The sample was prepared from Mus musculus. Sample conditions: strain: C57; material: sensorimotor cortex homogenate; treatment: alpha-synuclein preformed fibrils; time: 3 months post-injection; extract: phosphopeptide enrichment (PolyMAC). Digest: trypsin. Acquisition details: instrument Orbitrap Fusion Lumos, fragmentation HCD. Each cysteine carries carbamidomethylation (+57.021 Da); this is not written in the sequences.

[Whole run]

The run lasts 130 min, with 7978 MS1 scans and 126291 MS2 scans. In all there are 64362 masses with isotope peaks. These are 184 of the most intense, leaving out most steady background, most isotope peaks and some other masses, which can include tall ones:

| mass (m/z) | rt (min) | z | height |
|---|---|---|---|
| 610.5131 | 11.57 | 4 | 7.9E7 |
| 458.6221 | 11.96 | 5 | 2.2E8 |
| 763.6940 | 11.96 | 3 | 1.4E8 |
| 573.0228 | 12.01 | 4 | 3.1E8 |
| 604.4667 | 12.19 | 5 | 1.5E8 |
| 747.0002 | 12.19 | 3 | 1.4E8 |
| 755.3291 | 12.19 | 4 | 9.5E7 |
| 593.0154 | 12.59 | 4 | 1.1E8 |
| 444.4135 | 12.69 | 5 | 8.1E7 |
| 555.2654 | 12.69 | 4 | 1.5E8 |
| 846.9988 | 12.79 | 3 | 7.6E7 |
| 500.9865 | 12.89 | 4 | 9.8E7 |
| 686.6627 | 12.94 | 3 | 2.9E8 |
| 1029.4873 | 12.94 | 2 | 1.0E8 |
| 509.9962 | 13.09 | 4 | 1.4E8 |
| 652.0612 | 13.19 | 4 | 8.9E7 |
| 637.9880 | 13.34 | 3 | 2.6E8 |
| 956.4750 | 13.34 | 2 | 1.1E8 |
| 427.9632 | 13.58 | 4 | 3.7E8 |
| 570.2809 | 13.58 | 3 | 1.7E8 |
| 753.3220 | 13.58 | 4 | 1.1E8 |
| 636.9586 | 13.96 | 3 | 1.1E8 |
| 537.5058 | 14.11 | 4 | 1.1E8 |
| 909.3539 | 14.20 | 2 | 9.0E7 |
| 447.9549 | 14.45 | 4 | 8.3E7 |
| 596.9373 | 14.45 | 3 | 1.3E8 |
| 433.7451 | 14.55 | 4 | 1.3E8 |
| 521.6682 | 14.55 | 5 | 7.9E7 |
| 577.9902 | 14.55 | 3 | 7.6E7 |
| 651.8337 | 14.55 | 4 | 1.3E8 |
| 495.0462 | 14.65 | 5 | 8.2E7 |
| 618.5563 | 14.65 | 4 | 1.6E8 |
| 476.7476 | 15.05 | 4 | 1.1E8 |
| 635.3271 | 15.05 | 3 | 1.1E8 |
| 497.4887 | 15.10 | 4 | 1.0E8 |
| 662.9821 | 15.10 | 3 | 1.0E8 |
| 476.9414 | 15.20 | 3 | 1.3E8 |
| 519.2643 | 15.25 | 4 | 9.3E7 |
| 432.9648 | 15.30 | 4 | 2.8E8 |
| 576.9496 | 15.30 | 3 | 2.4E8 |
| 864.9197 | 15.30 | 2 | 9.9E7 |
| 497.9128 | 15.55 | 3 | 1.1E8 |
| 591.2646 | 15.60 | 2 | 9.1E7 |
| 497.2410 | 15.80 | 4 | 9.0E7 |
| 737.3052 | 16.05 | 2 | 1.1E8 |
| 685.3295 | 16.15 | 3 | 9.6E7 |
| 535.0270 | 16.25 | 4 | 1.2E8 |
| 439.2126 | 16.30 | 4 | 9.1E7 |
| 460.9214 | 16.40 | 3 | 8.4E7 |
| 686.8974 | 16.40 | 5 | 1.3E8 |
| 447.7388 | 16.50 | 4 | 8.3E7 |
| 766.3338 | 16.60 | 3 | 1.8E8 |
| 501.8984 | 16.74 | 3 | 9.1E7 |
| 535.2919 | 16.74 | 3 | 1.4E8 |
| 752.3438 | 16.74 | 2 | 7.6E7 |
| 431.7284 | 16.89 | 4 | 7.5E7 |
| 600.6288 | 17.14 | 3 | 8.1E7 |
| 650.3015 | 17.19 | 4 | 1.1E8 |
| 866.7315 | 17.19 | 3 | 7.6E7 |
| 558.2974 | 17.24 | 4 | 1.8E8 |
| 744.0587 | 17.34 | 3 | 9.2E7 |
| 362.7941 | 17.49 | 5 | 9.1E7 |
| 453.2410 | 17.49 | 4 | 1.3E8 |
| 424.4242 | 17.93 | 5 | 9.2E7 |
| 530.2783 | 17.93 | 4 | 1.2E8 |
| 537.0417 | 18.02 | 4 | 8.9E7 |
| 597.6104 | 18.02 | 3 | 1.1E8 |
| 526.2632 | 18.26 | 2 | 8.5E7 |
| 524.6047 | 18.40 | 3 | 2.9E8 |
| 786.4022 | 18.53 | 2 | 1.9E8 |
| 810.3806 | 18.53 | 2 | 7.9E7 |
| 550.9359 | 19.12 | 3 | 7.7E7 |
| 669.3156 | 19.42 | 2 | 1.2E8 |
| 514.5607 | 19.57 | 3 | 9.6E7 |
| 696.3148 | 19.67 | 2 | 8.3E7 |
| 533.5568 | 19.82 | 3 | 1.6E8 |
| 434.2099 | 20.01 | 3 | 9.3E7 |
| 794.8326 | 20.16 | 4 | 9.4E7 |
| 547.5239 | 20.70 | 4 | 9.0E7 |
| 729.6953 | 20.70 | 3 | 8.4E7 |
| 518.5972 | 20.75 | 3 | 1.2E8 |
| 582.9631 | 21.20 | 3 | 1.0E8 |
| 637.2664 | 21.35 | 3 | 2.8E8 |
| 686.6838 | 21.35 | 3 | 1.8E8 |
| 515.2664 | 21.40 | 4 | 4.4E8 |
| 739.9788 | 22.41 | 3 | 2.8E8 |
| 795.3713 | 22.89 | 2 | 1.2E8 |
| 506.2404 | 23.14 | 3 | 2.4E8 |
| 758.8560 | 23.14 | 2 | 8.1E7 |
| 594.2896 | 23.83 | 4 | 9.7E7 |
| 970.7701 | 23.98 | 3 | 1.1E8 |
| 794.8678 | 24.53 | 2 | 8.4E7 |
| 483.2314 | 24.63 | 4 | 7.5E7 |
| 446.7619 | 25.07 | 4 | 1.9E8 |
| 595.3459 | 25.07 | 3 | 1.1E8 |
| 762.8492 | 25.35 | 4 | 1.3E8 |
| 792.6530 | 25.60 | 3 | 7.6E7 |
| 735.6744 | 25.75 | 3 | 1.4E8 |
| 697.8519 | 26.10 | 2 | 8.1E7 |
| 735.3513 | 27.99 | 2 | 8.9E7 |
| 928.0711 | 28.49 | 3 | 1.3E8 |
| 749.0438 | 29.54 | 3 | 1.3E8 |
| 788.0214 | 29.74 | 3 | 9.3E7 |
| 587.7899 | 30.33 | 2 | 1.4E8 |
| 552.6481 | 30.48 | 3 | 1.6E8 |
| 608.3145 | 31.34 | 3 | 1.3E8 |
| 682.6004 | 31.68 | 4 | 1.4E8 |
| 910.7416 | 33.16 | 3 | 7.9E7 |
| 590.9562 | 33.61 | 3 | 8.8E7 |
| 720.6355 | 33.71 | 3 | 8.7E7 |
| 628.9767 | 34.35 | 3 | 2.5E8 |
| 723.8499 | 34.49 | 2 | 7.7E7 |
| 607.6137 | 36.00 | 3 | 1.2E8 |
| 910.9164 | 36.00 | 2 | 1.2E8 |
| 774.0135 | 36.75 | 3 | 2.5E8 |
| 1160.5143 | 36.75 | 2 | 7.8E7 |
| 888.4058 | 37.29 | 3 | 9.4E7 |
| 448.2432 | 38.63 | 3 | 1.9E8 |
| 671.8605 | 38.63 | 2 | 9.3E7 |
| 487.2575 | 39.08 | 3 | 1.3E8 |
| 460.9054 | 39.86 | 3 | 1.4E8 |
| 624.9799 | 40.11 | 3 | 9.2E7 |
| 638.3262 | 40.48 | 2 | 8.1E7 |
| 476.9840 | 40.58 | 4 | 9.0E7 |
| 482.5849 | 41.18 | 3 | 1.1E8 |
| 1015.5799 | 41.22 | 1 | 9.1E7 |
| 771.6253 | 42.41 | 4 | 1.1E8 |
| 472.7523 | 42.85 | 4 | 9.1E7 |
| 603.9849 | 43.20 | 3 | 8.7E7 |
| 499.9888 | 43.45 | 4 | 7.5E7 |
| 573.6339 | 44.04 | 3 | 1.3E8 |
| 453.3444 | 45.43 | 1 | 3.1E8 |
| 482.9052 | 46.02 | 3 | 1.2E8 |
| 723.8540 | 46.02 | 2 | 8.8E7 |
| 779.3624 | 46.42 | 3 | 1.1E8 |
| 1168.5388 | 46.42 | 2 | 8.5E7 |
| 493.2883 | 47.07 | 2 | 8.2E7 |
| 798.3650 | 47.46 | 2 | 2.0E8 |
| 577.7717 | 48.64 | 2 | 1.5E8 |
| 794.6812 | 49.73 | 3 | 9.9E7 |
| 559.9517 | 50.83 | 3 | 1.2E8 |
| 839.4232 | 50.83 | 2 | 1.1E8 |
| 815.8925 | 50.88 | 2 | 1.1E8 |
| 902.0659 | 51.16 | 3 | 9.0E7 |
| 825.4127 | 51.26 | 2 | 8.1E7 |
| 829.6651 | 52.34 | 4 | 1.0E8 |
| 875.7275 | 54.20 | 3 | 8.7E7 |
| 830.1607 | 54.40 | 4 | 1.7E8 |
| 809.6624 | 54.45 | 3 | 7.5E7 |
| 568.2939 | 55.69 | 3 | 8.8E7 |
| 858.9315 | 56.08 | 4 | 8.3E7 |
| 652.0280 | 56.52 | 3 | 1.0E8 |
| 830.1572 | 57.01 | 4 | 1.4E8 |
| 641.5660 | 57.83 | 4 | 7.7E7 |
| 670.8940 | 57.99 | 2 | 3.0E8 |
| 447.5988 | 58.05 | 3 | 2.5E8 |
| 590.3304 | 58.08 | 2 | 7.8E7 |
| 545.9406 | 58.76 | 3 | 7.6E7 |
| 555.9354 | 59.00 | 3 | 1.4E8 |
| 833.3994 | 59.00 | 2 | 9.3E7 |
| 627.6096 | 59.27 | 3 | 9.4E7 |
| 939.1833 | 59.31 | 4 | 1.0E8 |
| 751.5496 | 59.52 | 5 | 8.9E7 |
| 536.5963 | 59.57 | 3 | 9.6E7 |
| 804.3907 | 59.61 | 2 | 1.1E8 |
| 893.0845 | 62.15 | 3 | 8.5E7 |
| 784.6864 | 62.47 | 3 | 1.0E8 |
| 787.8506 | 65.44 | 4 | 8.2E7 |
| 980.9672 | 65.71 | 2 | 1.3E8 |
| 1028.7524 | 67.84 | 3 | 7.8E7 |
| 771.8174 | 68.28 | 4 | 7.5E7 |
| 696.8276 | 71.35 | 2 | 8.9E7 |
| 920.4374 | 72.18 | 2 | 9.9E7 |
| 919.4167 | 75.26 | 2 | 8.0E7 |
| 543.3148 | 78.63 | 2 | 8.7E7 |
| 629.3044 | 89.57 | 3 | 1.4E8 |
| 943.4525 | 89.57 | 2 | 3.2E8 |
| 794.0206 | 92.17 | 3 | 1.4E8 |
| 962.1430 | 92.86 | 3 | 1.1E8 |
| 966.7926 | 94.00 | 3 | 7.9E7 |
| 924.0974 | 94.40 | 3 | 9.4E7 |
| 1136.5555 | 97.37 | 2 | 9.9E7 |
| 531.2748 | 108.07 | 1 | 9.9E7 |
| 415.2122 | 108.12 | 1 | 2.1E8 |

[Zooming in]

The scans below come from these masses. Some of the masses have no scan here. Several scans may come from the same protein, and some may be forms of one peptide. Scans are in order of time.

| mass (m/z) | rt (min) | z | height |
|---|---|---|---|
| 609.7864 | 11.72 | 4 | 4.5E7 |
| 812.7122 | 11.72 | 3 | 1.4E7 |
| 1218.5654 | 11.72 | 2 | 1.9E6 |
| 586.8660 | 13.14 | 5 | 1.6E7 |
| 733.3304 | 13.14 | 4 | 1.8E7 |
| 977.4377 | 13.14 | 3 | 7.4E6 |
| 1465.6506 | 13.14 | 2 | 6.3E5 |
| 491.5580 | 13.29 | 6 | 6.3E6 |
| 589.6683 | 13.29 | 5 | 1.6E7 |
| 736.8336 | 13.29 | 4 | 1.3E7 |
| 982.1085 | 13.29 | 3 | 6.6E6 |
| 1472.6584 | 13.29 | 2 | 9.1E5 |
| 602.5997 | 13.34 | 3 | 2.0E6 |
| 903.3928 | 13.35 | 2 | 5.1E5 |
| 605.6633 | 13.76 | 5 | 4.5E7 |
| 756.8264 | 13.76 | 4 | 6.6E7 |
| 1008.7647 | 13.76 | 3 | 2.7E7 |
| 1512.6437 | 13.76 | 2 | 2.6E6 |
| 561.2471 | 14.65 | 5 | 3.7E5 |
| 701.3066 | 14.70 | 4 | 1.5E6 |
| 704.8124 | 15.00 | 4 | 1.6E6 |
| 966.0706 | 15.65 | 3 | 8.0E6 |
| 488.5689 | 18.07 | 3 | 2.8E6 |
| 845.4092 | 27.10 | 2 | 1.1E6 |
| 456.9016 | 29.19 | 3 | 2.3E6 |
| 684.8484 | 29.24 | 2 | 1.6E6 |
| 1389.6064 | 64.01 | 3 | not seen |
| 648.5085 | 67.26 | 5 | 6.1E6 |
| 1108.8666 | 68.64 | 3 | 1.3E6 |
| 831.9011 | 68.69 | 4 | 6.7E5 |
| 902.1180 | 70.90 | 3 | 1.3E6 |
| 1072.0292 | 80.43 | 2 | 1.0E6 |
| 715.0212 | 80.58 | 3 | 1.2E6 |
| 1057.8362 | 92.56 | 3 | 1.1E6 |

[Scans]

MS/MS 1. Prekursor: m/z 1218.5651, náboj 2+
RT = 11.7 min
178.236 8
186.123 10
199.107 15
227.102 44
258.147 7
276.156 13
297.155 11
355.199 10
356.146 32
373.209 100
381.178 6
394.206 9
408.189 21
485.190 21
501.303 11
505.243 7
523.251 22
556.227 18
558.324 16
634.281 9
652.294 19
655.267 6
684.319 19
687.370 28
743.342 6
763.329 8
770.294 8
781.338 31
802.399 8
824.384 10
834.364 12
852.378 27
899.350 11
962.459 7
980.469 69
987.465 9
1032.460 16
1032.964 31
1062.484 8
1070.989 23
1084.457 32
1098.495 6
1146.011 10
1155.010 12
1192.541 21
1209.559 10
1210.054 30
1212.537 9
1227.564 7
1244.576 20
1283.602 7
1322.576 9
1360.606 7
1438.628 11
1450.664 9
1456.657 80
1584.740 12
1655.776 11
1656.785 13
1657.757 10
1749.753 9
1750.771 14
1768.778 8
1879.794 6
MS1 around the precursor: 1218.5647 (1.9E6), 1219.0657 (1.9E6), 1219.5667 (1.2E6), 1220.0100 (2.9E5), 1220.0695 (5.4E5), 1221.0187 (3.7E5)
Candidate: (pyro)-QGKPEEEAKPDEQGQDEGKPEK (99%)
Fragment assignments: 186.123 internal GK; 199.107 internal PE-CO; 227.102 internal PE; 258.147 y2-H2O; 276.156 y2; 297.155 b3; 355.199 y3-H2O; 356.146 internal PEE; 373.209 y3; 394.206 b4; 485.190 internal PEEE; 501.303 y4; 505.243 b5-H2O; 523.251 b5; 556.227 internal PEEEA; 558.324 y5; 634.281 b6-H2O; 652.294 b6; 655.267 internal PDEQGQ; 684.319 internal PEEEAK; 687.370 y6; 763.329 b7-H2O; 781.338 b7; 802.399 y7; 824.384 a8; 834.364 b8-H2O; 852.378 b8; 962.459 b9-H2O; 980.469 b9; 987.465 y9; 1032.460 b19(2+); 1032.964 b19(2+)+i; 1098.495 y10-NH3; 1192.541 b11; 1209.559 precursor-H2O(2+); 1210.054 precursor-NH3(2+); 1244.576 y11; 1438.628 y13-H2O; 1456.657 y13; 1584.740 y14; 1655.776 y15; 1656.785 y15+i; 1749.753 b16; 1750.771 b16+i

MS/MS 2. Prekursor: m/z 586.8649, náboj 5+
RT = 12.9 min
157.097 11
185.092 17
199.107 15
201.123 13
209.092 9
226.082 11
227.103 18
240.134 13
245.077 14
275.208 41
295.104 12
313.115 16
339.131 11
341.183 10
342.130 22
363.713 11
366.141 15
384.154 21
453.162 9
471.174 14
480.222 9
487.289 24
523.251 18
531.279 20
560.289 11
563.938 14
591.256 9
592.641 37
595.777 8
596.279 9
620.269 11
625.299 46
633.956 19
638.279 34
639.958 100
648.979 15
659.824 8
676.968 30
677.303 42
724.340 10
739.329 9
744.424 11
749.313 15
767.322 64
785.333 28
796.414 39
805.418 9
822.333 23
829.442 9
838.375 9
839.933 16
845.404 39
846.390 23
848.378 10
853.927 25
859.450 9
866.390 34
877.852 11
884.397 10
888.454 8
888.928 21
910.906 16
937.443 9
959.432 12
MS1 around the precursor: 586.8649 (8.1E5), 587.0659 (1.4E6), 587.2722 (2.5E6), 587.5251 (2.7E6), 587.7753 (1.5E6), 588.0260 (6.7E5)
Candidate: EGKPEDEVEPEDEEKSDEDEKPDKK (99%)
Fragment assignments: 275.208 y2; 341.183 internal KPD; 342.130 internal PED; 363.713 y6-H2O(2+); 471.174 internal PEDE; 487.289 y4; 523.251 b5-H2O; 595.777 y10(2+); 596.279 y10(2+)+i; 620.269 b11(2+); 638.279 b6-H2O; 639.958 y16(3+); 659.824 y11(2+); 724.340 y12(2+); 744.424 y6; 767.322 b7-H2O; 785.333 b7; 846.390 y14(2+); 859.450 y7; 866.390 b8-H2O; 884.397 b8; 910.906 y15(2+); 959.432 y16(2+)

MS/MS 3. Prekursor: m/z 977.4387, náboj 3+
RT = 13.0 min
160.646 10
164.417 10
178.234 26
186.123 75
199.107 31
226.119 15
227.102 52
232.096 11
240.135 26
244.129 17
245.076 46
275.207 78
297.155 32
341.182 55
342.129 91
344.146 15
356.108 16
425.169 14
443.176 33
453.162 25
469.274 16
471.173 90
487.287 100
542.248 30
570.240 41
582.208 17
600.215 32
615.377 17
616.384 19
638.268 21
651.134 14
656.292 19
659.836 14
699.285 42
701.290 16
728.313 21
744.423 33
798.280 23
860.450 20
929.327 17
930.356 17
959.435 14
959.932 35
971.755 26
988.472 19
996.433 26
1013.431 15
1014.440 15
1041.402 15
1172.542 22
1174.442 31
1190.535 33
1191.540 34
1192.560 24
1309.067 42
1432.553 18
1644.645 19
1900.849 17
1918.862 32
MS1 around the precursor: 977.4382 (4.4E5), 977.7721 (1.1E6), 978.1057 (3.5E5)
Same neutral mass as scan 2, in a different charge state and at about the same time. The peaks in common include that scan's y2, y4, y6, y11(2+) and y16(2+).
Candidate: EGKPEDEVEPEDEEKSDEDEKPDKK (90%)
Fragment assignments: 275.207 y2; 297.155 b3-H2O; 341.182 internal KPD; 342.129 internal PED; 344.146 internal DEV; 469.274 y4-H2O; 471.173 internal PEDE; 487.287 y4; 570.240 internal PEDEV; 600.215 internal PEDEE; 615.377 y5; 638.268 b6-H2O; 656.292 b6; 659.836 y11(2+); 699.285 internal PEDEVE; 728.313 internal PEDEEK; 744.423 y6; 959.435 y16(2+); 971.755 precursor-NH3(3+); 996.433 b9-NH3; 1013.431 b9; 1014.440 b9+i; 1172.542 y10-H2O; 1190.535 y10; 1191.540 y10+i; 1900.849 y16-NH3

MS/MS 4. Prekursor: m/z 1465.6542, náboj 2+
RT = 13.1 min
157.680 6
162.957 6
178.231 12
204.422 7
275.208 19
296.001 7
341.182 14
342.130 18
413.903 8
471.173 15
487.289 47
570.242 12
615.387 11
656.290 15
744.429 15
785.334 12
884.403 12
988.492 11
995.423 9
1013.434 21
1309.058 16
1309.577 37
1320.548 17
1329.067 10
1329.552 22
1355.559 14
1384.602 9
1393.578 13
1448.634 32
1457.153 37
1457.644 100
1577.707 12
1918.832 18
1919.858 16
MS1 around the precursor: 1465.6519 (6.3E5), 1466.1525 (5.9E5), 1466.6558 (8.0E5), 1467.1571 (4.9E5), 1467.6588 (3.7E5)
Same neutral mass as scan 3, in a different charge state and at about the same time. Recurring here: that scan's b6, b9, y2, y4, y5 and y6.
Candidate: EGKPEDEVEPEDEEKSDEDEKPDKK (90%)
Fragment assignments: 275.208 y2; 341.182 internal KPD; 342.130 internal PED; 471.173 internal PEDE; 487.289 y4; 570.242 internal PEDEV; 615.387 y5; 656.290 b6; 744.429 y6; 785.334 b7; 884.403 b8; 988.492 y8; 995.423 b9-H2O; 1013.434 b9; 1457.153 precursor-NH3(2+); 1457.644 precursor-NH3(2+)+i

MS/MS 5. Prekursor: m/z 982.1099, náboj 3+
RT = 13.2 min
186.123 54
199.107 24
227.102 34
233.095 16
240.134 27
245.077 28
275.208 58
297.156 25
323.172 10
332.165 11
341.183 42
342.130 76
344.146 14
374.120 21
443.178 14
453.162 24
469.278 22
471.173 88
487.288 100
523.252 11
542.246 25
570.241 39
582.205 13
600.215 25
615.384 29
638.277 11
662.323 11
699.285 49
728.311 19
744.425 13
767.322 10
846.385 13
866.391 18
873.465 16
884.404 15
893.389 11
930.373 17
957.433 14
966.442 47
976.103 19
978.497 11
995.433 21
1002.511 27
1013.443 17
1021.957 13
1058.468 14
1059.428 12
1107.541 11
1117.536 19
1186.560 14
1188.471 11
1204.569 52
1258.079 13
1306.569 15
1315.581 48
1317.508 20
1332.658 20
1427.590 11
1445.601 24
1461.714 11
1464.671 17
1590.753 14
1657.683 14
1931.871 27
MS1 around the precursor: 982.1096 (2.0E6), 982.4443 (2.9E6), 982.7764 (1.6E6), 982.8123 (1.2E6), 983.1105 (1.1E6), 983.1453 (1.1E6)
Candidate: EGKPEDEVEPEDEEKSDEEEKPDKK (99%)
Fragment assignments: 186.123 internal GK; 199.107 internal PE-CO; 227.102 internal PE; 245.077 internal ED; 275.208 y2; 297.156 b3-H2O; 341.183 internal KPD; 342.130 internal PED; 344.146 internal DEV; 374.120 internal EDE; 469.278 y4-H2O; 471.173 internal PEDE; 487.288 y4; 523.252 b5-H2O; 570.241 internal PEDEV; 600.215 internal PEDEE; 615.384 y5; 638.277 b6-H2O; 699.285 internal PEDEVE; 728.311 internal PEDEEK; 744.425 y6; 767.322 b7-H2O; 866.391 b8-H2O; 873.465 y7; 884.404 b8; 957.433 y16-H2O(2+); 966.442 y16(2+); 976.103 precursor-H2O(3+); 995.433 b9-H2O; 1002.511 y8; 1013.443 b9; 1021.957 y17-H2O(2+); 1117.536 y9; 1186.560 y10-H2O; 1204.569 y10; 1306.569 y22-H2O(2+); 1315.581 y22(2+); 1332.658 y11; 1461.714 y12; 1590.753 y13; 1931.871 y16

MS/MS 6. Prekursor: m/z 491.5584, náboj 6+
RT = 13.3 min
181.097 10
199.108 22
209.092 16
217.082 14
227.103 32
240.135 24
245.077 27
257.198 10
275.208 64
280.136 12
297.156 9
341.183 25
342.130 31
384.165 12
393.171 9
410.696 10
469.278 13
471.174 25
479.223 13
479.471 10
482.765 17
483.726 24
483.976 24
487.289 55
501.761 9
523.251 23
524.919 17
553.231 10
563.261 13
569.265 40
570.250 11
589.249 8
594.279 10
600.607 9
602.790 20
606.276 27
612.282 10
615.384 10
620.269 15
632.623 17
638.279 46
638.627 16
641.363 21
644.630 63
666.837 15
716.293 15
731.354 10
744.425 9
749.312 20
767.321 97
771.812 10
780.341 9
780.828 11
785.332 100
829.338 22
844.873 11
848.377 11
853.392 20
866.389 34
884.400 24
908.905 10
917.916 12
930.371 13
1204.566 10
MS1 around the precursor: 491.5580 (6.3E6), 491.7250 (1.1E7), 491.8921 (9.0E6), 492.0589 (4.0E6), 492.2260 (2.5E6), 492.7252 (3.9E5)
The same neutral mass as scan 5, at another charge and at about the same time. Shared peaks include that scan's b8, y2, y4, y5, y6 and y10.
Candidate: EGKPEDEVEPEDEEKSDEEEKPDKK (99%)
Fragment assignments: 199.108 internal PE-CO; 209.092 internal PE-H2O; 217.082 internal ED-CO; 227.103 internal PE; 245.077 internal ED; 257.198 y2-H2O; 275.208 y2; 297.156 b3-H2O; 341.183 internal KPD; 342.130 internal PED; 384.165 b7-H2O(2+); 393.171 b7(2+); 469.278 y4-H2O; 471.174 internal PEDE; 487.289 y4; 501.761 y8(2+); 523.251 b5-H2O; 569.265 y14(3+); 594.279 y10-NH3(2+); 602.790 y10(2+); 612.282 y15(3+); 615.384 y5; 620.269 b11(2+); 638.279 b6-H2O; 644.630 y16(3+); 666.837 y11(2+); 731.354 y12(2+); 744.425 y6; 767.321 b7-H2O; 785.332 b7; 844.873 y14-NH3(2+); 853.392 y14(2+); 866.389 b8-H2O; 884.400 b8; 908.905 y15-H2O(2+); 917.916 y15(2+); 1204.566 y10

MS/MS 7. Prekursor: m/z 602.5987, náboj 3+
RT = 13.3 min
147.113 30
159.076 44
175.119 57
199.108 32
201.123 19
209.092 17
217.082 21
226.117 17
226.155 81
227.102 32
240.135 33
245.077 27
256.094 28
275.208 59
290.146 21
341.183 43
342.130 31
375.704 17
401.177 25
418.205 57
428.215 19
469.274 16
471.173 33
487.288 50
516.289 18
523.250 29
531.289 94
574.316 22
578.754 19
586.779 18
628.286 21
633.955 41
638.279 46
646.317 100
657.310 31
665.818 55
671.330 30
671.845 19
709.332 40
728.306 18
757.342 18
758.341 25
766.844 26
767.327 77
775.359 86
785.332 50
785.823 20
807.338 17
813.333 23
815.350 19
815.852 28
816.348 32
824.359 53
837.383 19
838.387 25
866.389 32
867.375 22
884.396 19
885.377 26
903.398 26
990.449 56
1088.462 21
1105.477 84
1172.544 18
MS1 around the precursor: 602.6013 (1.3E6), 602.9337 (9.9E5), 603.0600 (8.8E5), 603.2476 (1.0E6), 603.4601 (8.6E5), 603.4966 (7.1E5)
Candidate: GTDDSPKN(deam)SQEDLQDR (98%)
Fragment assignments: 159.076 b2; 175.119 y1; 217.082 internal TD; 226.155 internal PK; 245.077 internal ED; 256.094 b3-H2O; 290.146 y2; 341.183 internal PKN(deam); 401.177 y3-NH3; 418.205 y3; 428.215 internal DSPK; 531.289 y4; 646.317 y5; 665.818 y11(2+); 709.332 y12(2+); 757.342 y6-H2O; 766.844 y13(2+); 775.359 y6; 807.338 b15-H2O(2+); 815.350 y14-H2O(2+); 815.852 y14-NH3(2+); 816.348 y14-NH3(2+)+i; 824.359 y14(2+); 903.398 precursor(2+); 990.449 y8; 1105.477 y9

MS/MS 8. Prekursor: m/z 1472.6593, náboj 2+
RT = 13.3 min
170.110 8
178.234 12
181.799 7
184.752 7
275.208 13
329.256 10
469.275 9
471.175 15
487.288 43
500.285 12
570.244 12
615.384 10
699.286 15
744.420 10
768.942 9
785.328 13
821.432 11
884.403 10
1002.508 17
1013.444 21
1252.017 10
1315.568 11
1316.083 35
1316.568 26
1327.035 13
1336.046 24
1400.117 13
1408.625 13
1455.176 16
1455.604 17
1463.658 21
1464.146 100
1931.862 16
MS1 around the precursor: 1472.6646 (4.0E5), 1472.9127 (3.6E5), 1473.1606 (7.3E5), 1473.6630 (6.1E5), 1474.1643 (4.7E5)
The same neutral mass as scan 6, at another charge and at about the same time. Shared peaks include scan 6's b7, b8, y2, y4, y5 and y6.
Candidate: EGKPEDEVEPEDEEKSDEEEKPDKK (90%)
Fragment assignments: 275.208 y2; 469.275 y4-H2O; 471.175 internal PEDE; 487.288 y4; 570.244 internal PEDEV; 615.384 y5; 699.286 internal PEDEVE; 744.420 y6; 785.328 b7; 884.403 b8; 1002.508 y8; 1013.444 b9; 1315.568 y22(2+); 1327.035 b23-NH3(2+); 1463.658 precursor-H2O(2+); 1464.146 precursor-NH3(2+); 1931.862 y16

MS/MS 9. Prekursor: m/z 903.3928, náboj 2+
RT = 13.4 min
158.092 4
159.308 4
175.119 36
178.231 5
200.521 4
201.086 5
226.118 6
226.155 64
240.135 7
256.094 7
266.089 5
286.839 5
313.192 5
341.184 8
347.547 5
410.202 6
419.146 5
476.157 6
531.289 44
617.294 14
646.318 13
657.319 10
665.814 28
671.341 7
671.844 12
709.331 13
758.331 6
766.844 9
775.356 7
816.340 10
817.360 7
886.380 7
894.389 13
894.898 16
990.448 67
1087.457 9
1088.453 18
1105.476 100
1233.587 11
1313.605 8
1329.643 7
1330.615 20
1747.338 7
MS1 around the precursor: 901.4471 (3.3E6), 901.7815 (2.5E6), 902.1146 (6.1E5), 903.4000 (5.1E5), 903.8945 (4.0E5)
Same neutral mass as scan 7, in a different charge state and at about the same time. Shared peaks include scan 7's y4, y5, y6, y8, y9, y11(2+), y12(2+) and y13(2+).
Candidate: GTDDSPKN(deam)SQEDLQDR (99%)
Fragment assignments: 158.092 y1-NH3; 175.119 y1; 226.155 internal PK; 256.094 b3-H2O; 341.184 internal PKN(deam); 476.157 b5; 531.289 y4; 617.294 y10(2+); 646.318 y5; 665.814 y11(2+); 709.331 y12(2+); 758.331 y6-NH3; 766.844 y13(2+); 775.356 y6; 816.340 b8; 886.380 y7-NH3; 894.389 precursor-H2O(2+); 894.898 precursor-H2O(2+)+i; 990.448 y8; 1087.457 y9-H2O; 1088.453 y9-NH3; 1105.476 y9; 1313.605 y11-NH3; 1330.615 y11

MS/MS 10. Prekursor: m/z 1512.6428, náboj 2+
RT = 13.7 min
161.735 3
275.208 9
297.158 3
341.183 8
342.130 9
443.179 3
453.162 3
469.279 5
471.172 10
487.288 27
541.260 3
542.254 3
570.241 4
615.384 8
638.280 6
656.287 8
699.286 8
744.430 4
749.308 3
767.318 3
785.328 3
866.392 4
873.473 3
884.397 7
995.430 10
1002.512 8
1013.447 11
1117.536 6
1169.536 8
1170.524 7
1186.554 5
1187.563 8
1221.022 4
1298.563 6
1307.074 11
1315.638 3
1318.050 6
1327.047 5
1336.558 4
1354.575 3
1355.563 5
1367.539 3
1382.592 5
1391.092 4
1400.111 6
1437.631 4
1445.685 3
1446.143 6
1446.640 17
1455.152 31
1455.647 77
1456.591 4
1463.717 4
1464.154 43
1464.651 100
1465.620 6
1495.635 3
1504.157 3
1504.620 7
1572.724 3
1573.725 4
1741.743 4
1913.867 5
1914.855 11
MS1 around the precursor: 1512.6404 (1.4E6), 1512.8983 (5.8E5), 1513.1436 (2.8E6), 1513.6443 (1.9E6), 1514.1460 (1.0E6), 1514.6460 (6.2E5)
Relative to scan 5, the neutral mass is about 79.96 Da heavier. Recurring here: scan 5's b9, y2, y4, y5, y6, y7, y8 and y9. Moved by the same mass, divided by the ion's charge: scan 5's y22(2+) to 1355.563.
Candidate: EGKPEDEVEPEDEEKS(ph)DEEEKPDKK (99%)
Fragment assignments: 275.208 y2; 297.158 b3-H2O; 341.183 internal KPD; 342.130 internal PED; 469.279 y4-H2O; 471.172 internal PEDE; 487.288 y4; 541.260 b5; 570.241 internal PEDEV; 615.384 y5; 638.280 b6-H2O; 656.287 b6; 699.286 internal PEDEVE; 744.430 y6; 767.318 b7-H2O; 785.328 b7; 866.392 b8-H2O; 873.473 y7; 884.397 b8; 995.430 b9-H2O; 1002.512 y8; 1013.447 b9; 1117.536 y9; 1186.554 y10-H3PO4; 1318.050 b22(2+); 1336.558 b12-H2O; 1354.575 b12; 1355.563 y22(2+); 1465.620 b13-H2O; 1572.724 y13-H3PO4; 1573.725 y13-H3PO4+i; 1913.867 y16-H3PO4

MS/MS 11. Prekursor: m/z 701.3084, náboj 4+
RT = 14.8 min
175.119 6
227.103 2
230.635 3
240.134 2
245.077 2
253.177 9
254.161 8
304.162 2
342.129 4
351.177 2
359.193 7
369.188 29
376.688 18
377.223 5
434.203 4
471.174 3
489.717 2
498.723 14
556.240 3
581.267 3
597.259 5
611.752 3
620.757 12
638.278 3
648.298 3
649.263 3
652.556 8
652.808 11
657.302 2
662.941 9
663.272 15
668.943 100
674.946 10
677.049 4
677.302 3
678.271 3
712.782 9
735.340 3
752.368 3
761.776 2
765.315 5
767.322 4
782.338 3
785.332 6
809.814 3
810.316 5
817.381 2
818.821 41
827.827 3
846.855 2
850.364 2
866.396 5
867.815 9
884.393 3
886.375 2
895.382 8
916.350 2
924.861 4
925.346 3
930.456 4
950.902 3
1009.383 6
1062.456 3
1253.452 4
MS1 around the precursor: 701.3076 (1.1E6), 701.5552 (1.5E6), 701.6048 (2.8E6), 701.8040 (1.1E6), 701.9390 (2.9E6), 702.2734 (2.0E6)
Against scan 2, this peptide measures about 128.08 Da lighter. Shared peaks include scan 2's b7 and b8. Moved by the same mass, divided by the ion's charge: that scan's y14(2+) to 782.338 (y13(2+) here), y15(2+) to 846.855 (y14(2+) here), y16(2+) to 895.382 (y15(2+) here), y16(3+) to 597.259 (y15(3+) here).
Candidate: EGKPEDEVEPEDEEKSDEDEKPDK (90%)
Fragment assignments: 359.193 y3; 597.259 y15(3+); 611.752 b11-NH3(2+); 638.278 b6-H2O; 767.322 b7-H2O; 782.338 y13(2+); 785.332 b7; 846.855 y14(2+); 866.396 b8-H2O; 884.393 b8; 886.375 y15-H2O(2+); 895.382 y15(2+); 950.902 y16-H2O(2+); 1062.456 y9

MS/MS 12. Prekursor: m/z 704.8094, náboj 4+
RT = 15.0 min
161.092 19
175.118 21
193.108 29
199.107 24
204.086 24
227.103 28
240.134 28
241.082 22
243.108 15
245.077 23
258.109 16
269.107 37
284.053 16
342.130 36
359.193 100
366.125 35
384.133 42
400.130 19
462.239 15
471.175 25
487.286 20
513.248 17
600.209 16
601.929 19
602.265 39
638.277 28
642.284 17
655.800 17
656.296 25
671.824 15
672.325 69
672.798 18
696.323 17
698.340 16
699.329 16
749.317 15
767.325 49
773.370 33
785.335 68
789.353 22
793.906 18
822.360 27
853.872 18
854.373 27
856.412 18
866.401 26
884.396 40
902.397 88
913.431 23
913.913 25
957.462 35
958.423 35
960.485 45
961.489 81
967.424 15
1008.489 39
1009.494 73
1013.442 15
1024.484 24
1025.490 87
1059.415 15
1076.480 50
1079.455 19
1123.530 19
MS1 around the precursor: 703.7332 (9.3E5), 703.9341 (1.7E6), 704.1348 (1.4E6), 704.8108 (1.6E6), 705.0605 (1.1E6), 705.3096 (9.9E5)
Against scan 8, the neutral mass is about 128.10 Da lighter. The peaks in common include scan 8's b7, b8 and b9. Moved by the same mass: scan 8's y4 to 359.193 (y3 here), y5 to 487.286 (y4 here).
Candidate: EGKPEDEVEPEDEEKSDEEEKPDK (90%)
Fragment assignments: 342.130 internal PED; 359.193 y3; 471.175 internal PEDE; 487.286 y4; 601.929 y15(3+); 602.265 y15(3+)+i; 638.277 b6-H2O; 656.296 b6; 767.325 b7-H2O; 785.335 b7; 789.353 y13(2+); 853.872 y14(2+); 854.373 y14(2+)+i; 856.412 y7-H2O; 866.401 b8-H2O; 884.396 b8; 902.397 y15(2+); 958.423 y16-NH3(2+); 1013.442 b9; 1076.480 y9

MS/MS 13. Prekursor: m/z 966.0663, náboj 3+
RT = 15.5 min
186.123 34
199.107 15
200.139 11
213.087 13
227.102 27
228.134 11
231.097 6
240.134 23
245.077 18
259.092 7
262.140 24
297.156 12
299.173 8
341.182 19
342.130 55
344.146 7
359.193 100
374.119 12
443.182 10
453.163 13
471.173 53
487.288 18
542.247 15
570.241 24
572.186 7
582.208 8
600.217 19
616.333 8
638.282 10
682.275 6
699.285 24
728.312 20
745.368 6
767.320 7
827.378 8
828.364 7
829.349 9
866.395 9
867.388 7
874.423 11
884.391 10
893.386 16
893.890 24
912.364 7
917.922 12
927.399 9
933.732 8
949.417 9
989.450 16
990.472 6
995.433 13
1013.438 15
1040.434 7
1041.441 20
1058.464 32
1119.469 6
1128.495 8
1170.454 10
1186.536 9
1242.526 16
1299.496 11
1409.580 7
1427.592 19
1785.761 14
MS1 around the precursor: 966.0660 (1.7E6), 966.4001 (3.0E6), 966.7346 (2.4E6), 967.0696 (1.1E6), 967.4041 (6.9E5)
Against scan 12, this peptide measures about 79.97 Da heavier. Shared peaks include scan 12's b8, b9, y3 and y4.
Candidate: EGKPEDEVEPEDEEKS(ph)DEEEKPDK (99%)
Fragment assignments: 262.140 y2; 297.156 b3-H2O; 341.182 y3-H2O; 342.130 internal PED; 344.146 internal DEV; 359.193 y3; 374.119 internal EDE; 471.173 internal PEDE; 487.288 y4; 570.241 internal PEDEV; 600.217 internal PEDEE; 616.333 y5; 638.282 b6-H2O; 699.285 internal PEDEVE; 728.312 internal PEDEEK; 745.368 y6; 767.320 b7-H2O; 866.395 b8-H2O; 867.388 b8-NH3; 874.423 y7; 884.391 b8; 893.386 y15-H3PO4(2+); 893.890 y15-H3PO4(2+)+i; 989.450 y8; 995.433 b9-H2O; 1013.438 b9; 1058.464 y9-H3PO4; 1186.536 y10-H3PO4; 1242.526 y21-H3PO4(2+); 1785.761 y15-H3PO4

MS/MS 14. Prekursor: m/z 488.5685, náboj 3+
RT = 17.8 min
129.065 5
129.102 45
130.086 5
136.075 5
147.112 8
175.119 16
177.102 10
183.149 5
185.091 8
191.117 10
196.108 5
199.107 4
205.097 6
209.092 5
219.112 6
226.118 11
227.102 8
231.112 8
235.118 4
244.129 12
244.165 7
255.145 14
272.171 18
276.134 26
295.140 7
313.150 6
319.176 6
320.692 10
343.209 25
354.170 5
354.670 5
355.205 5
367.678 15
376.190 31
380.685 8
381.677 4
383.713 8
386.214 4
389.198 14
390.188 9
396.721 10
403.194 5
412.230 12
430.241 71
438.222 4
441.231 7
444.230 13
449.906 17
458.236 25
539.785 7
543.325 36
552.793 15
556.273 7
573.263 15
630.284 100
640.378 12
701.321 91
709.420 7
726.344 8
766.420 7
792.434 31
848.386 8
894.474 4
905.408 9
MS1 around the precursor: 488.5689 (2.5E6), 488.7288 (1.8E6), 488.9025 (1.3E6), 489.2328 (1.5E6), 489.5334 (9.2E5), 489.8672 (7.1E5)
Candidate: KDPSQTS(ph)PLGTPR (80%) / KDPSQT(ph)SPLGTPR (20%)
Fragment assignments (top candidate): 175.119 y1; 226.118 b2-H2O; 227.102 b2-NH3; 244.129 b2; 255.145 y2-NH3; 272.171 y2; 295.140 internal PSQ-H2O; 313.150 internal PSQ; 320.692 y6(2+); 355.205 y3-H2O; 412.230 y4-H2O; 430.241 y4; 543.325 y5; 556.273 b5; 640.378 y6; 726.344 b7-H3PO4

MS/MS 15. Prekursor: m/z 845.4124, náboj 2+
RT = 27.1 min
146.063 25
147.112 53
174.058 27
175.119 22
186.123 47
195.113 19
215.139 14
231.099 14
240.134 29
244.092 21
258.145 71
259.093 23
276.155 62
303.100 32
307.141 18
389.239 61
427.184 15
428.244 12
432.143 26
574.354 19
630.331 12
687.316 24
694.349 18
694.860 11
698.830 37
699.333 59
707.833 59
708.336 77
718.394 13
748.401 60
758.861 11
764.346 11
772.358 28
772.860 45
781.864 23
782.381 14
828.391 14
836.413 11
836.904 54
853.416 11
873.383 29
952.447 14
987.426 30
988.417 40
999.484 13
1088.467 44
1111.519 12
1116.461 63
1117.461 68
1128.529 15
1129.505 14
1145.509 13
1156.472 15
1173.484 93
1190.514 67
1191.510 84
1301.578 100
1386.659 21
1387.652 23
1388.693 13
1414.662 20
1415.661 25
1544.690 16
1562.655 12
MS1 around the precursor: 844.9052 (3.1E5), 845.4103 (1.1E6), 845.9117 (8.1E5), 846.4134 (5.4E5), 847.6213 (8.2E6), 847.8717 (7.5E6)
Candidate: (ac)-MEEVRGENEGKLEK (99%)
Fragment assignments: 146.063 a1; 147.112 y1; 174.058 b1; 186.123 internal GK; 231.099 internal EE-CO; 244.092 internal EN; 258.145 y2-H2O; 259.093 internal EE; 276.155 y2; 303.100 b2; 389.239 y3; 432.143 b3; 574.354 y5; 687.316 b5; 698.830 b12-H2O(2+); 699.333 b12-H2O(2+)+i; 707.833 b12(2+); 708.336 b12(2+)+i; 772.358 b13(2+); 772.860 b13(2+)+i; 836.904 precursor-NH3(2+); 873.383 b7; 987.426 b8; 1088.467 a9; 1116.461 b9; 1117.461 b9+i; 1173.484 b10; 1301.578 b11; 1386.659 a12; 1387.652 a12+i; 1414.662 b12; 1415.661 b12+i

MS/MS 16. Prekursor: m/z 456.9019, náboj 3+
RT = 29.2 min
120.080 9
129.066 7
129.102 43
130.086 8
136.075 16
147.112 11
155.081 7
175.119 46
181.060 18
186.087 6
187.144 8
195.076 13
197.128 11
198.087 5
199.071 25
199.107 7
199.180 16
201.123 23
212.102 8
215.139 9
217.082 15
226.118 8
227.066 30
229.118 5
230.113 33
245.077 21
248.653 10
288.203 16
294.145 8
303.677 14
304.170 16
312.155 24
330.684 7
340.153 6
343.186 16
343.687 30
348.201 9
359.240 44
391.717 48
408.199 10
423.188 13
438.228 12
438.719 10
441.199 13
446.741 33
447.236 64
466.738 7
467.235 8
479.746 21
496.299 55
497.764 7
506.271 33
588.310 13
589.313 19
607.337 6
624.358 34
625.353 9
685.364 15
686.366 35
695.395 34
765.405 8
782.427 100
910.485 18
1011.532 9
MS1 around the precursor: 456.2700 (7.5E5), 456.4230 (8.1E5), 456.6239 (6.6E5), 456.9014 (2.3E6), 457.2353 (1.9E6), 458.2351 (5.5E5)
Candidate: EDITQSAQHALR (99%)
Fragment assignments: 175.119 y1; 187.144 internal IT-CO; 197.128 internal IT-H2O; 201.123 internal DI-CO; 212.102 internal TQ-H2O; 215.139 internal IT; 217.082 a2; 227.066 b2-H2O; 229.118 internal DI; 230.113 internal TQ; 245.077 b2; 248.653 y4(2+); 288.203 y2; 304.170 y5-NH3(2+); 340.153 b3-H2O; 348.201 y6(2+); 359.240 y3; 391.717 y7(2+); 408.199 internal AQHA; 441.199 b4-H2O; 446.741 y8-H2O(2+); 447.236 y8-NH3(2+); 496.299 y4; 506.271 y9(2+); 624.358 y5; 695.395 y6; 765.405 y7-NH3; 782.427 y7; 910.485 y8; 1011.532 y9

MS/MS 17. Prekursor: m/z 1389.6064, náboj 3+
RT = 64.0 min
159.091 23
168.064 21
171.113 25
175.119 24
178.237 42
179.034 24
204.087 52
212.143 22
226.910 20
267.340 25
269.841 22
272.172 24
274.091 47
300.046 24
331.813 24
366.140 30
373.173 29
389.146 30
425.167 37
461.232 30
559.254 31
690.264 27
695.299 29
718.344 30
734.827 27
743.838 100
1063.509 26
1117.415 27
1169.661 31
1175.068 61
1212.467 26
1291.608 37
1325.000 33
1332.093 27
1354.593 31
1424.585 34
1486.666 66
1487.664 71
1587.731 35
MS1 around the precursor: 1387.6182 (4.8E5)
Candidate: AVSDWIDEQEKGNSELSEAENMDTPPDDESKEGAGEQK at M+2 (50%) / AVSDWIDEQEKGNSELSEAEN(deam)MDTPPDDESKEGAGEQK at M+1 (5%)
Fragment assignments (top candidate): 159.091 imm(W); 171.113 b2; 373.173 b4; 389.146 internal SDW; 425.167 internal PPDD; 461.232 y4; 559.254 b5; 695.299 y13(2+); 718.344 y7; 734.827 y14-H2O(2+); 743.838 y14(2+); 1486.666 y14; 1487.664 y28-H2O(2+); 1587.731 y15

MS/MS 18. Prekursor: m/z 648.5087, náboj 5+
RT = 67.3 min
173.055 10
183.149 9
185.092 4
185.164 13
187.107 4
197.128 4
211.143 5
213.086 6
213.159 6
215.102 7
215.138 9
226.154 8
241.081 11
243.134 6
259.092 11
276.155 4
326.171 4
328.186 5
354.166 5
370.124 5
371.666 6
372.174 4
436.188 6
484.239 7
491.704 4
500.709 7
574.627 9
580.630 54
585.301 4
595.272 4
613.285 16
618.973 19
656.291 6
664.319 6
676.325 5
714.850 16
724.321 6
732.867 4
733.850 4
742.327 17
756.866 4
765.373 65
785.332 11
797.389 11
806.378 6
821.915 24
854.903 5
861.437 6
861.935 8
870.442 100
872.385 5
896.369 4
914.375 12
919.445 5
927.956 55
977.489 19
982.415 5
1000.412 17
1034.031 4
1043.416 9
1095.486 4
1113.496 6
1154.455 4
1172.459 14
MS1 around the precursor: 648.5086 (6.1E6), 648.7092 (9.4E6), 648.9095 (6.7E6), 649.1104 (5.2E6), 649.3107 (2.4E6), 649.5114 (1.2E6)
Candidate: none found

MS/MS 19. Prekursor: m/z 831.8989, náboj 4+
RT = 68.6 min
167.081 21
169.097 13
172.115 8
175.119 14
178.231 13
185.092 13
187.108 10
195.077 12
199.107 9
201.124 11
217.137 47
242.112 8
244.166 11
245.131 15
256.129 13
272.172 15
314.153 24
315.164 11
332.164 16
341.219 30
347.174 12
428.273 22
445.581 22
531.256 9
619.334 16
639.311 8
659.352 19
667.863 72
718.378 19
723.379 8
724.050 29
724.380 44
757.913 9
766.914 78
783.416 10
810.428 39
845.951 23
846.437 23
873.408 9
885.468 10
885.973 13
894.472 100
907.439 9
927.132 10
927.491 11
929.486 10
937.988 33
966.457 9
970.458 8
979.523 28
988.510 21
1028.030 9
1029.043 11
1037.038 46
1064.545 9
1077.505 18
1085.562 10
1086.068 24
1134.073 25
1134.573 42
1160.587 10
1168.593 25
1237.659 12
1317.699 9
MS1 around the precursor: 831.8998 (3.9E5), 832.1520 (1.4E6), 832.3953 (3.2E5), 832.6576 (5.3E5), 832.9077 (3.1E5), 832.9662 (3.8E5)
Candidate: MLSVQCATPS(ph)PPTSPASPTPPVNPLSSDRPR (85%) / MLSVQCAT(ph)PSPPTSPASPTPPVNPLSSDRPR (15%)
Fragment assignments (top candidate): 167.081 internal SP-H2O; 169.097 internal PA; 175.119 y1; 185.092 internal SP; 187.108 internal SV; 199.107 internal TP; 201.124 internal LS; 217.137 a2; 245.131 b2; 256.129 internal SPA; 272.172 y2; 314.153 b3-H2O; 315.164 internal SVQ; 332.164 b3; 428.273 y3; 445.581 y12(3+); 619.334 y11(2+); 659.352 y19(3+); 667.863 y12(2+); 718.378 y13(2+); 724.050 y21(3+); 724.380 y21(3+)+i; 757.913 y14-H2O(2+); 766.914 y14(2+); 810.428 y15(2+); 845.951 y16(2+); 873.408 b8-H2O; 885.468 y17-H2O(2+); 885.973 y17-NH3(2+); 894.472 y17(2+); 927.491 y8; 929.486 y18-NH3(2+); 937.988 y18(2+); 970.458 b9-H2O; 979.523 y19-H2O(2+); 988.510 y19(2+); 1028.030 y20-H2O(2+); 1037.038 y20(2+); 1085.562 y21(2+); 1086.068 y21(2+)+i; 1168.593 y23-H3PO4(2+); 1237.659 y11; 1317.699 y12-NH3

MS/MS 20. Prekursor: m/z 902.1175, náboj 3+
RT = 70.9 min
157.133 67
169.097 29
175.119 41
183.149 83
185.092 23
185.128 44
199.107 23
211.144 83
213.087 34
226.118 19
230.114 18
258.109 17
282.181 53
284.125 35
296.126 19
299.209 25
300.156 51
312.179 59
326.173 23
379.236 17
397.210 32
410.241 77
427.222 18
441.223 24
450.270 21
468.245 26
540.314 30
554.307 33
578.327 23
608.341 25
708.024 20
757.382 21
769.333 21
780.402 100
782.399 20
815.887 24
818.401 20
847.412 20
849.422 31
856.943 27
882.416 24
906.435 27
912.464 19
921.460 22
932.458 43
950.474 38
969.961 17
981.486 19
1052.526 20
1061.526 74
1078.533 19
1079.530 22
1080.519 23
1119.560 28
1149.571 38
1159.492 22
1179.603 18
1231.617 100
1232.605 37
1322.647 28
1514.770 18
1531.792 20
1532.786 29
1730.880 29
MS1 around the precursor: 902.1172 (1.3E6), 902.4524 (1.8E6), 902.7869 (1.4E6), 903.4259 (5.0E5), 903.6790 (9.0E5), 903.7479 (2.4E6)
Candidate: ALDPAPLAQPTPLGSVQTS(ph)PELEHR (99%)
Fragment assignments: 157.133 a2; 175.119 y1; 185.128 b2; 282.181 internal APL; 284.125 internal DPA; 300.156 b3; 312.179 y2; 326.173 internal LDP; 379.236 internal PAPL; 397.210 b4; 410.241 internal PLAQ; 441.223 y3; 450.270 internal PAPLA; 468.245 b5; 554.307 y4; 578.327 internal PAPLAQ; 608.341 internal PLAQPT; 780.402 y6; 849.422 y7-H3PO4; 950.474 y8-H3PO4; 969.961 y17-NH3(2+); 1061.526 y19-H2O(2+); 1078.533 y9-H3PO4; 1079.530 y9-H3PO4+i; 1159.492 y9-NH3; 1531.792 y14-H3PO4; 1532.786 y14-H3PO4+i

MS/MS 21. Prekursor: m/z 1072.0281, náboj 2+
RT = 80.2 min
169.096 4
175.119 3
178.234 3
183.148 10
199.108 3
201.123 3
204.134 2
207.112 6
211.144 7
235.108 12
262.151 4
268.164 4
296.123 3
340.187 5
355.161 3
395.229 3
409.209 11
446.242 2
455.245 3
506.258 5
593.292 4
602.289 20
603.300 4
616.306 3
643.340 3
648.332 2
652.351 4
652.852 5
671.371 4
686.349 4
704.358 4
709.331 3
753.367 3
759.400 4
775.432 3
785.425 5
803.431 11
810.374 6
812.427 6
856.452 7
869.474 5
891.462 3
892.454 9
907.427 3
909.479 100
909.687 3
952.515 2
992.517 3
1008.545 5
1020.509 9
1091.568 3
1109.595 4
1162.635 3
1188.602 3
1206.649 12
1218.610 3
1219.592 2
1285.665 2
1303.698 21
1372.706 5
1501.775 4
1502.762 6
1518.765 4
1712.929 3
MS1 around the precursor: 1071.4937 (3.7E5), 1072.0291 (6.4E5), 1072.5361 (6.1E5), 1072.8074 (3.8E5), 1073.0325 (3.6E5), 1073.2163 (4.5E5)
Candidate: AYVPLES(ph)PPTVPPLPNESR (99%)
Fragment assignments: 175.119 y1; 183.148 internal PL-CO; 199.108 internal PT; 201.123 internal TV; 207.112 a2; 211.144 internal PL; 235.108 b2; 262.151 y2; 340.187 internal PLE; 395.229 internal PPTV; 602.289 y5; 648.332 internal PPLPNE; 652.351 y12(2+); 652.852 y12(2+)+i; 812.427 y7; 856.452 y16-H3PO4(2+); 891.462 y8-H2O; 892.454 y8-NH3; 909.479 y8; 1008.545 y9; 1109.595 y10; 1206.649 y11; 1303.698 y12; 1501.775 y14-H3PO4

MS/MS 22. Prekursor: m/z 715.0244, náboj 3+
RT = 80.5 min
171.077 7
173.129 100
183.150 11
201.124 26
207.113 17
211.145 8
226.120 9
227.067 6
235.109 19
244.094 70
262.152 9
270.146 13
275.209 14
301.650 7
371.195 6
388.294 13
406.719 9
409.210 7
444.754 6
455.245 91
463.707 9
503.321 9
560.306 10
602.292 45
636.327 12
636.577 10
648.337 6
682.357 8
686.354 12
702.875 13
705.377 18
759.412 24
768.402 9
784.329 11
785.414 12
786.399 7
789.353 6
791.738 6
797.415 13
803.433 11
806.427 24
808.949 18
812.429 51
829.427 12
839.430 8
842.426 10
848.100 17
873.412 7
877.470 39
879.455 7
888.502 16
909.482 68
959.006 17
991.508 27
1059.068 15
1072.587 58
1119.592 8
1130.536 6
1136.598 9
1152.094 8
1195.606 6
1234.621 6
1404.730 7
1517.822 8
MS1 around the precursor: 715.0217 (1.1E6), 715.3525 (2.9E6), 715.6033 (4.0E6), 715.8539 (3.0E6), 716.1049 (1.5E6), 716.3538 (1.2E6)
The same neutral mass as scan 21, at another charge and at about the same time. The peaks in common include that scan's b2, y2, y5, y7 and y8.
Candidate: AYVPLES(ph)PPTVPPLPNESR (85%)
Fragment assignments: 207.113 a2; 235.109 b2; 262.152 y2; 301.650 y5(2+); 406.719 y7(2+); 455.245 y8(2+); 602.292 y5; 648.337 internal PPLPNE; 812.429 y7; 839.430 b8-H3PO4; 909.482 y8; 1136.598 b11-H3PO4

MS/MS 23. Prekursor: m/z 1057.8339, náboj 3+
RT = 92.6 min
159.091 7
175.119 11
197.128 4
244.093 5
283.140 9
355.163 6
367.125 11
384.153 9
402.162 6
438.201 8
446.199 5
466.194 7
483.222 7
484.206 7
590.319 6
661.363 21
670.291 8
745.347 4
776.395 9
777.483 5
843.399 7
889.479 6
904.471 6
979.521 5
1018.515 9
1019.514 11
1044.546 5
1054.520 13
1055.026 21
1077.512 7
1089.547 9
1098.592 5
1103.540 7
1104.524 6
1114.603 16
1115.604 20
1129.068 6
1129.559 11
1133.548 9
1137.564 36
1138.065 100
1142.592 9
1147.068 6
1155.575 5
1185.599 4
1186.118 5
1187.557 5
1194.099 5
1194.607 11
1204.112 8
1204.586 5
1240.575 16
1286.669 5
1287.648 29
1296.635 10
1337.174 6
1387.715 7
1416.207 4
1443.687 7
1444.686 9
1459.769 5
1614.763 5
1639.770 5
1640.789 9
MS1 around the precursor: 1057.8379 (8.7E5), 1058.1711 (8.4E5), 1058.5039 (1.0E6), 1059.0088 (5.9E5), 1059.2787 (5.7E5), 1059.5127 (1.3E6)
Candidate: QDGTVWIPS(ph)PSRQPVFYDELDAASGSLR (98%)
Fragment assignments: 159.091 imm(W); 175.119 y1; 244.093 b2; 384.153 b4-H2O; 402.162 b4; 483.222 b5-H2O; 484.206 b5-NH3; 590.319 y6; 661.363 y7; 670.291 b6-NH3; 776.395 y8; 889.479 y9; 1018.515 y10; 1019.514 y10+i; 1054.520 y19(2+); 1055.026 y19(2+)+i; 1133.548 y11; 1137.564 y21-H3PO4(2+); 1194.099 y22-H3PO4(2+); 1194.607 y22-H3PO4(2+)+i; 1443.687 y13; 1444.686 y13+i; 1639.770 y15

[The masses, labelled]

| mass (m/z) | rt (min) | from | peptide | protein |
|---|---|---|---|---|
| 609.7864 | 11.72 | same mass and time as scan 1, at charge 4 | (pyro)-QGKPEEEAKPDEQGQDEGKPEK | Tceal3 |
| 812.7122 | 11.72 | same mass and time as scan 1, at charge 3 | (pyro)-QGKPEEEAKPDEQGQDEGKPEK | Tceal3 |
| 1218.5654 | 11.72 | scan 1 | (pyro)-QGKPEEEAKPDEQGQDEGKPEK | Tceal3 |
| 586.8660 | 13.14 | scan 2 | EGKPEDEVEPEDEEKSDEDEKPDKK | Tceal3 |
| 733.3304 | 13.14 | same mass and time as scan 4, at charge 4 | EGKPEDEVEPEDEEKSDEDEKPDKK | Tceal3 |
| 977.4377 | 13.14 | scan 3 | EGKPEDEVEPEDEEKSDEDEKPDKK | Tceal3 |
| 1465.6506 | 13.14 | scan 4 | EGKPEDEVEPEDEEKSDEDEKPDKK | Tceal3 |
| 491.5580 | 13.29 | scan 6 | EGKPEDEVEPEDEEKSDEEEKPDKK | a variant or close relative of Tceal3 |
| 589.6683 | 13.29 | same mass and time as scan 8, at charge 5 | EGKPEDEVEPEDEEKSDEEEKPDKK | a variant or close relative of Tceal3 |
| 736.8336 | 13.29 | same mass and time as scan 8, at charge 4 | EGKPEDEVEPEDEEKSDEEEKPDKK | a variant or close relative of Tceal3 |
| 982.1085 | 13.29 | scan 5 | EGKPEDEVEPEDEEKSDEEEKPDKK | a variant or close relative of Tceal3 |
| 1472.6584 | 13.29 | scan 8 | EGKPEDEVEPEDEEKSDEEEKPDKK | a variant or close relative of Tceal3 |
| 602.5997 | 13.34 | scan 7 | GTDDSPKN(deam)SQEDLQDR | Tceal3 (or a close relative) |
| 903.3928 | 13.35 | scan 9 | GTDDSPKN(deam)SQEDLQDR | Tceal3 (or a close relative) |
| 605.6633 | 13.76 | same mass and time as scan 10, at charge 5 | EGKPEDEVEPEDEEKS(ph)DEEEKPDKK | a variant or close relative of Tceal3 |
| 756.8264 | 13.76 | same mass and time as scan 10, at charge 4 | EGKPEDEVEPEDEEKS(ph)DEEEKPDKK | a variant or close relative of Tceal3 |
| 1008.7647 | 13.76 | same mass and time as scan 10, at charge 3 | EGKPEDEVEPEDEEKS(ph)DEEEKPDKK | a variant or close relative of Tceal3 |
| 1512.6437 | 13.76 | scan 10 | EGKPEDEVEPEDEEKS(ph)DEEEKPDKK | a variant or close relative of Tceal3 |
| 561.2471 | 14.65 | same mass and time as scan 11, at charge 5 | EGKPEDEVEPEDEEKSDEDEKPDK | Tceal3 |
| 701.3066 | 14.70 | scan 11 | EGKPEDEVEPEDEEKSDEDEKPDK | Tceal3 |
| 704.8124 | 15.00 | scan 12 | EGKPEDEVEPEDEEKSDEEEKPDK | a variant or close relative of Tceal3 |
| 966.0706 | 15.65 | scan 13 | EGKPEDEVEPEDEEKS(ph)DEEEKPDK | a variant or close relative of Tceal3 |
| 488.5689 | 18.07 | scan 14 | KDPSQTS(ph)PLGTPR (site uncertain) | Plekha6 |
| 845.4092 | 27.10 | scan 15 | (ac)-MEEVRGENEGKLEK | Tceal3 |
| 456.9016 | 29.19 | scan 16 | EDITQSAQHALR | Ilf3 |
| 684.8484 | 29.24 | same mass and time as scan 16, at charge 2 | EDITQSAQHALR | Ilf3 |
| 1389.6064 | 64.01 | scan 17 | AVSDWIDEQEKGNSELSEAENMDTPPDDESKEGAGEQK at M+2 (only a guess) | Ilf3, if the peptide is right |
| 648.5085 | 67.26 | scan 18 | no label | - |
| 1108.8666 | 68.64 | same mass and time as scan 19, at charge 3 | MLSVQCATPS(ph)PPTSPASPTPPVNPLSSDRPR (site uncertain) | Plekha6 |
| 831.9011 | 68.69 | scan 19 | MLSVQCATPS(ph)PPTSPASPTPPVNPLSSDRPR (site uncertain) | Plekha6 |
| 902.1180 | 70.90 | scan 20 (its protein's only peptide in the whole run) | ALDPAPLAQPTPLGSVQTS(ph)PELEHR | Tmem266 (rests on one peptide) |
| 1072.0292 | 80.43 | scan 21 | AYVPLES(ph)PPTVPPLPNESR | Plekha6 |
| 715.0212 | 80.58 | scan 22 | AYVPLES(ph)PPTVPPLPNESR | Plekha6 |
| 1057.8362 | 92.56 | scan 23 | QDGTVWIPS(ph)PSRQPVFYDELDAASGSLR | Plekha6 |

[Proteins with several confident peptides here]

- Scans 1, 2, 3, 4, 5, 6, 7, 8, 9, 10, 11, 12, 13 and 15: 7 peptides of Transcription elongation factor A protein-like 3 (Tceal3, Q8R0A5) or of its close relatives.
- Scans 14, 19, 21, 22 and 23: 4 peptides of Pleckstrin homology domain-containing family A member 6 (Plekha6, Q7TQG1). These scans cover residues 418-445, 810-828, 858-870 and 1133-1163 of its 1173 residues.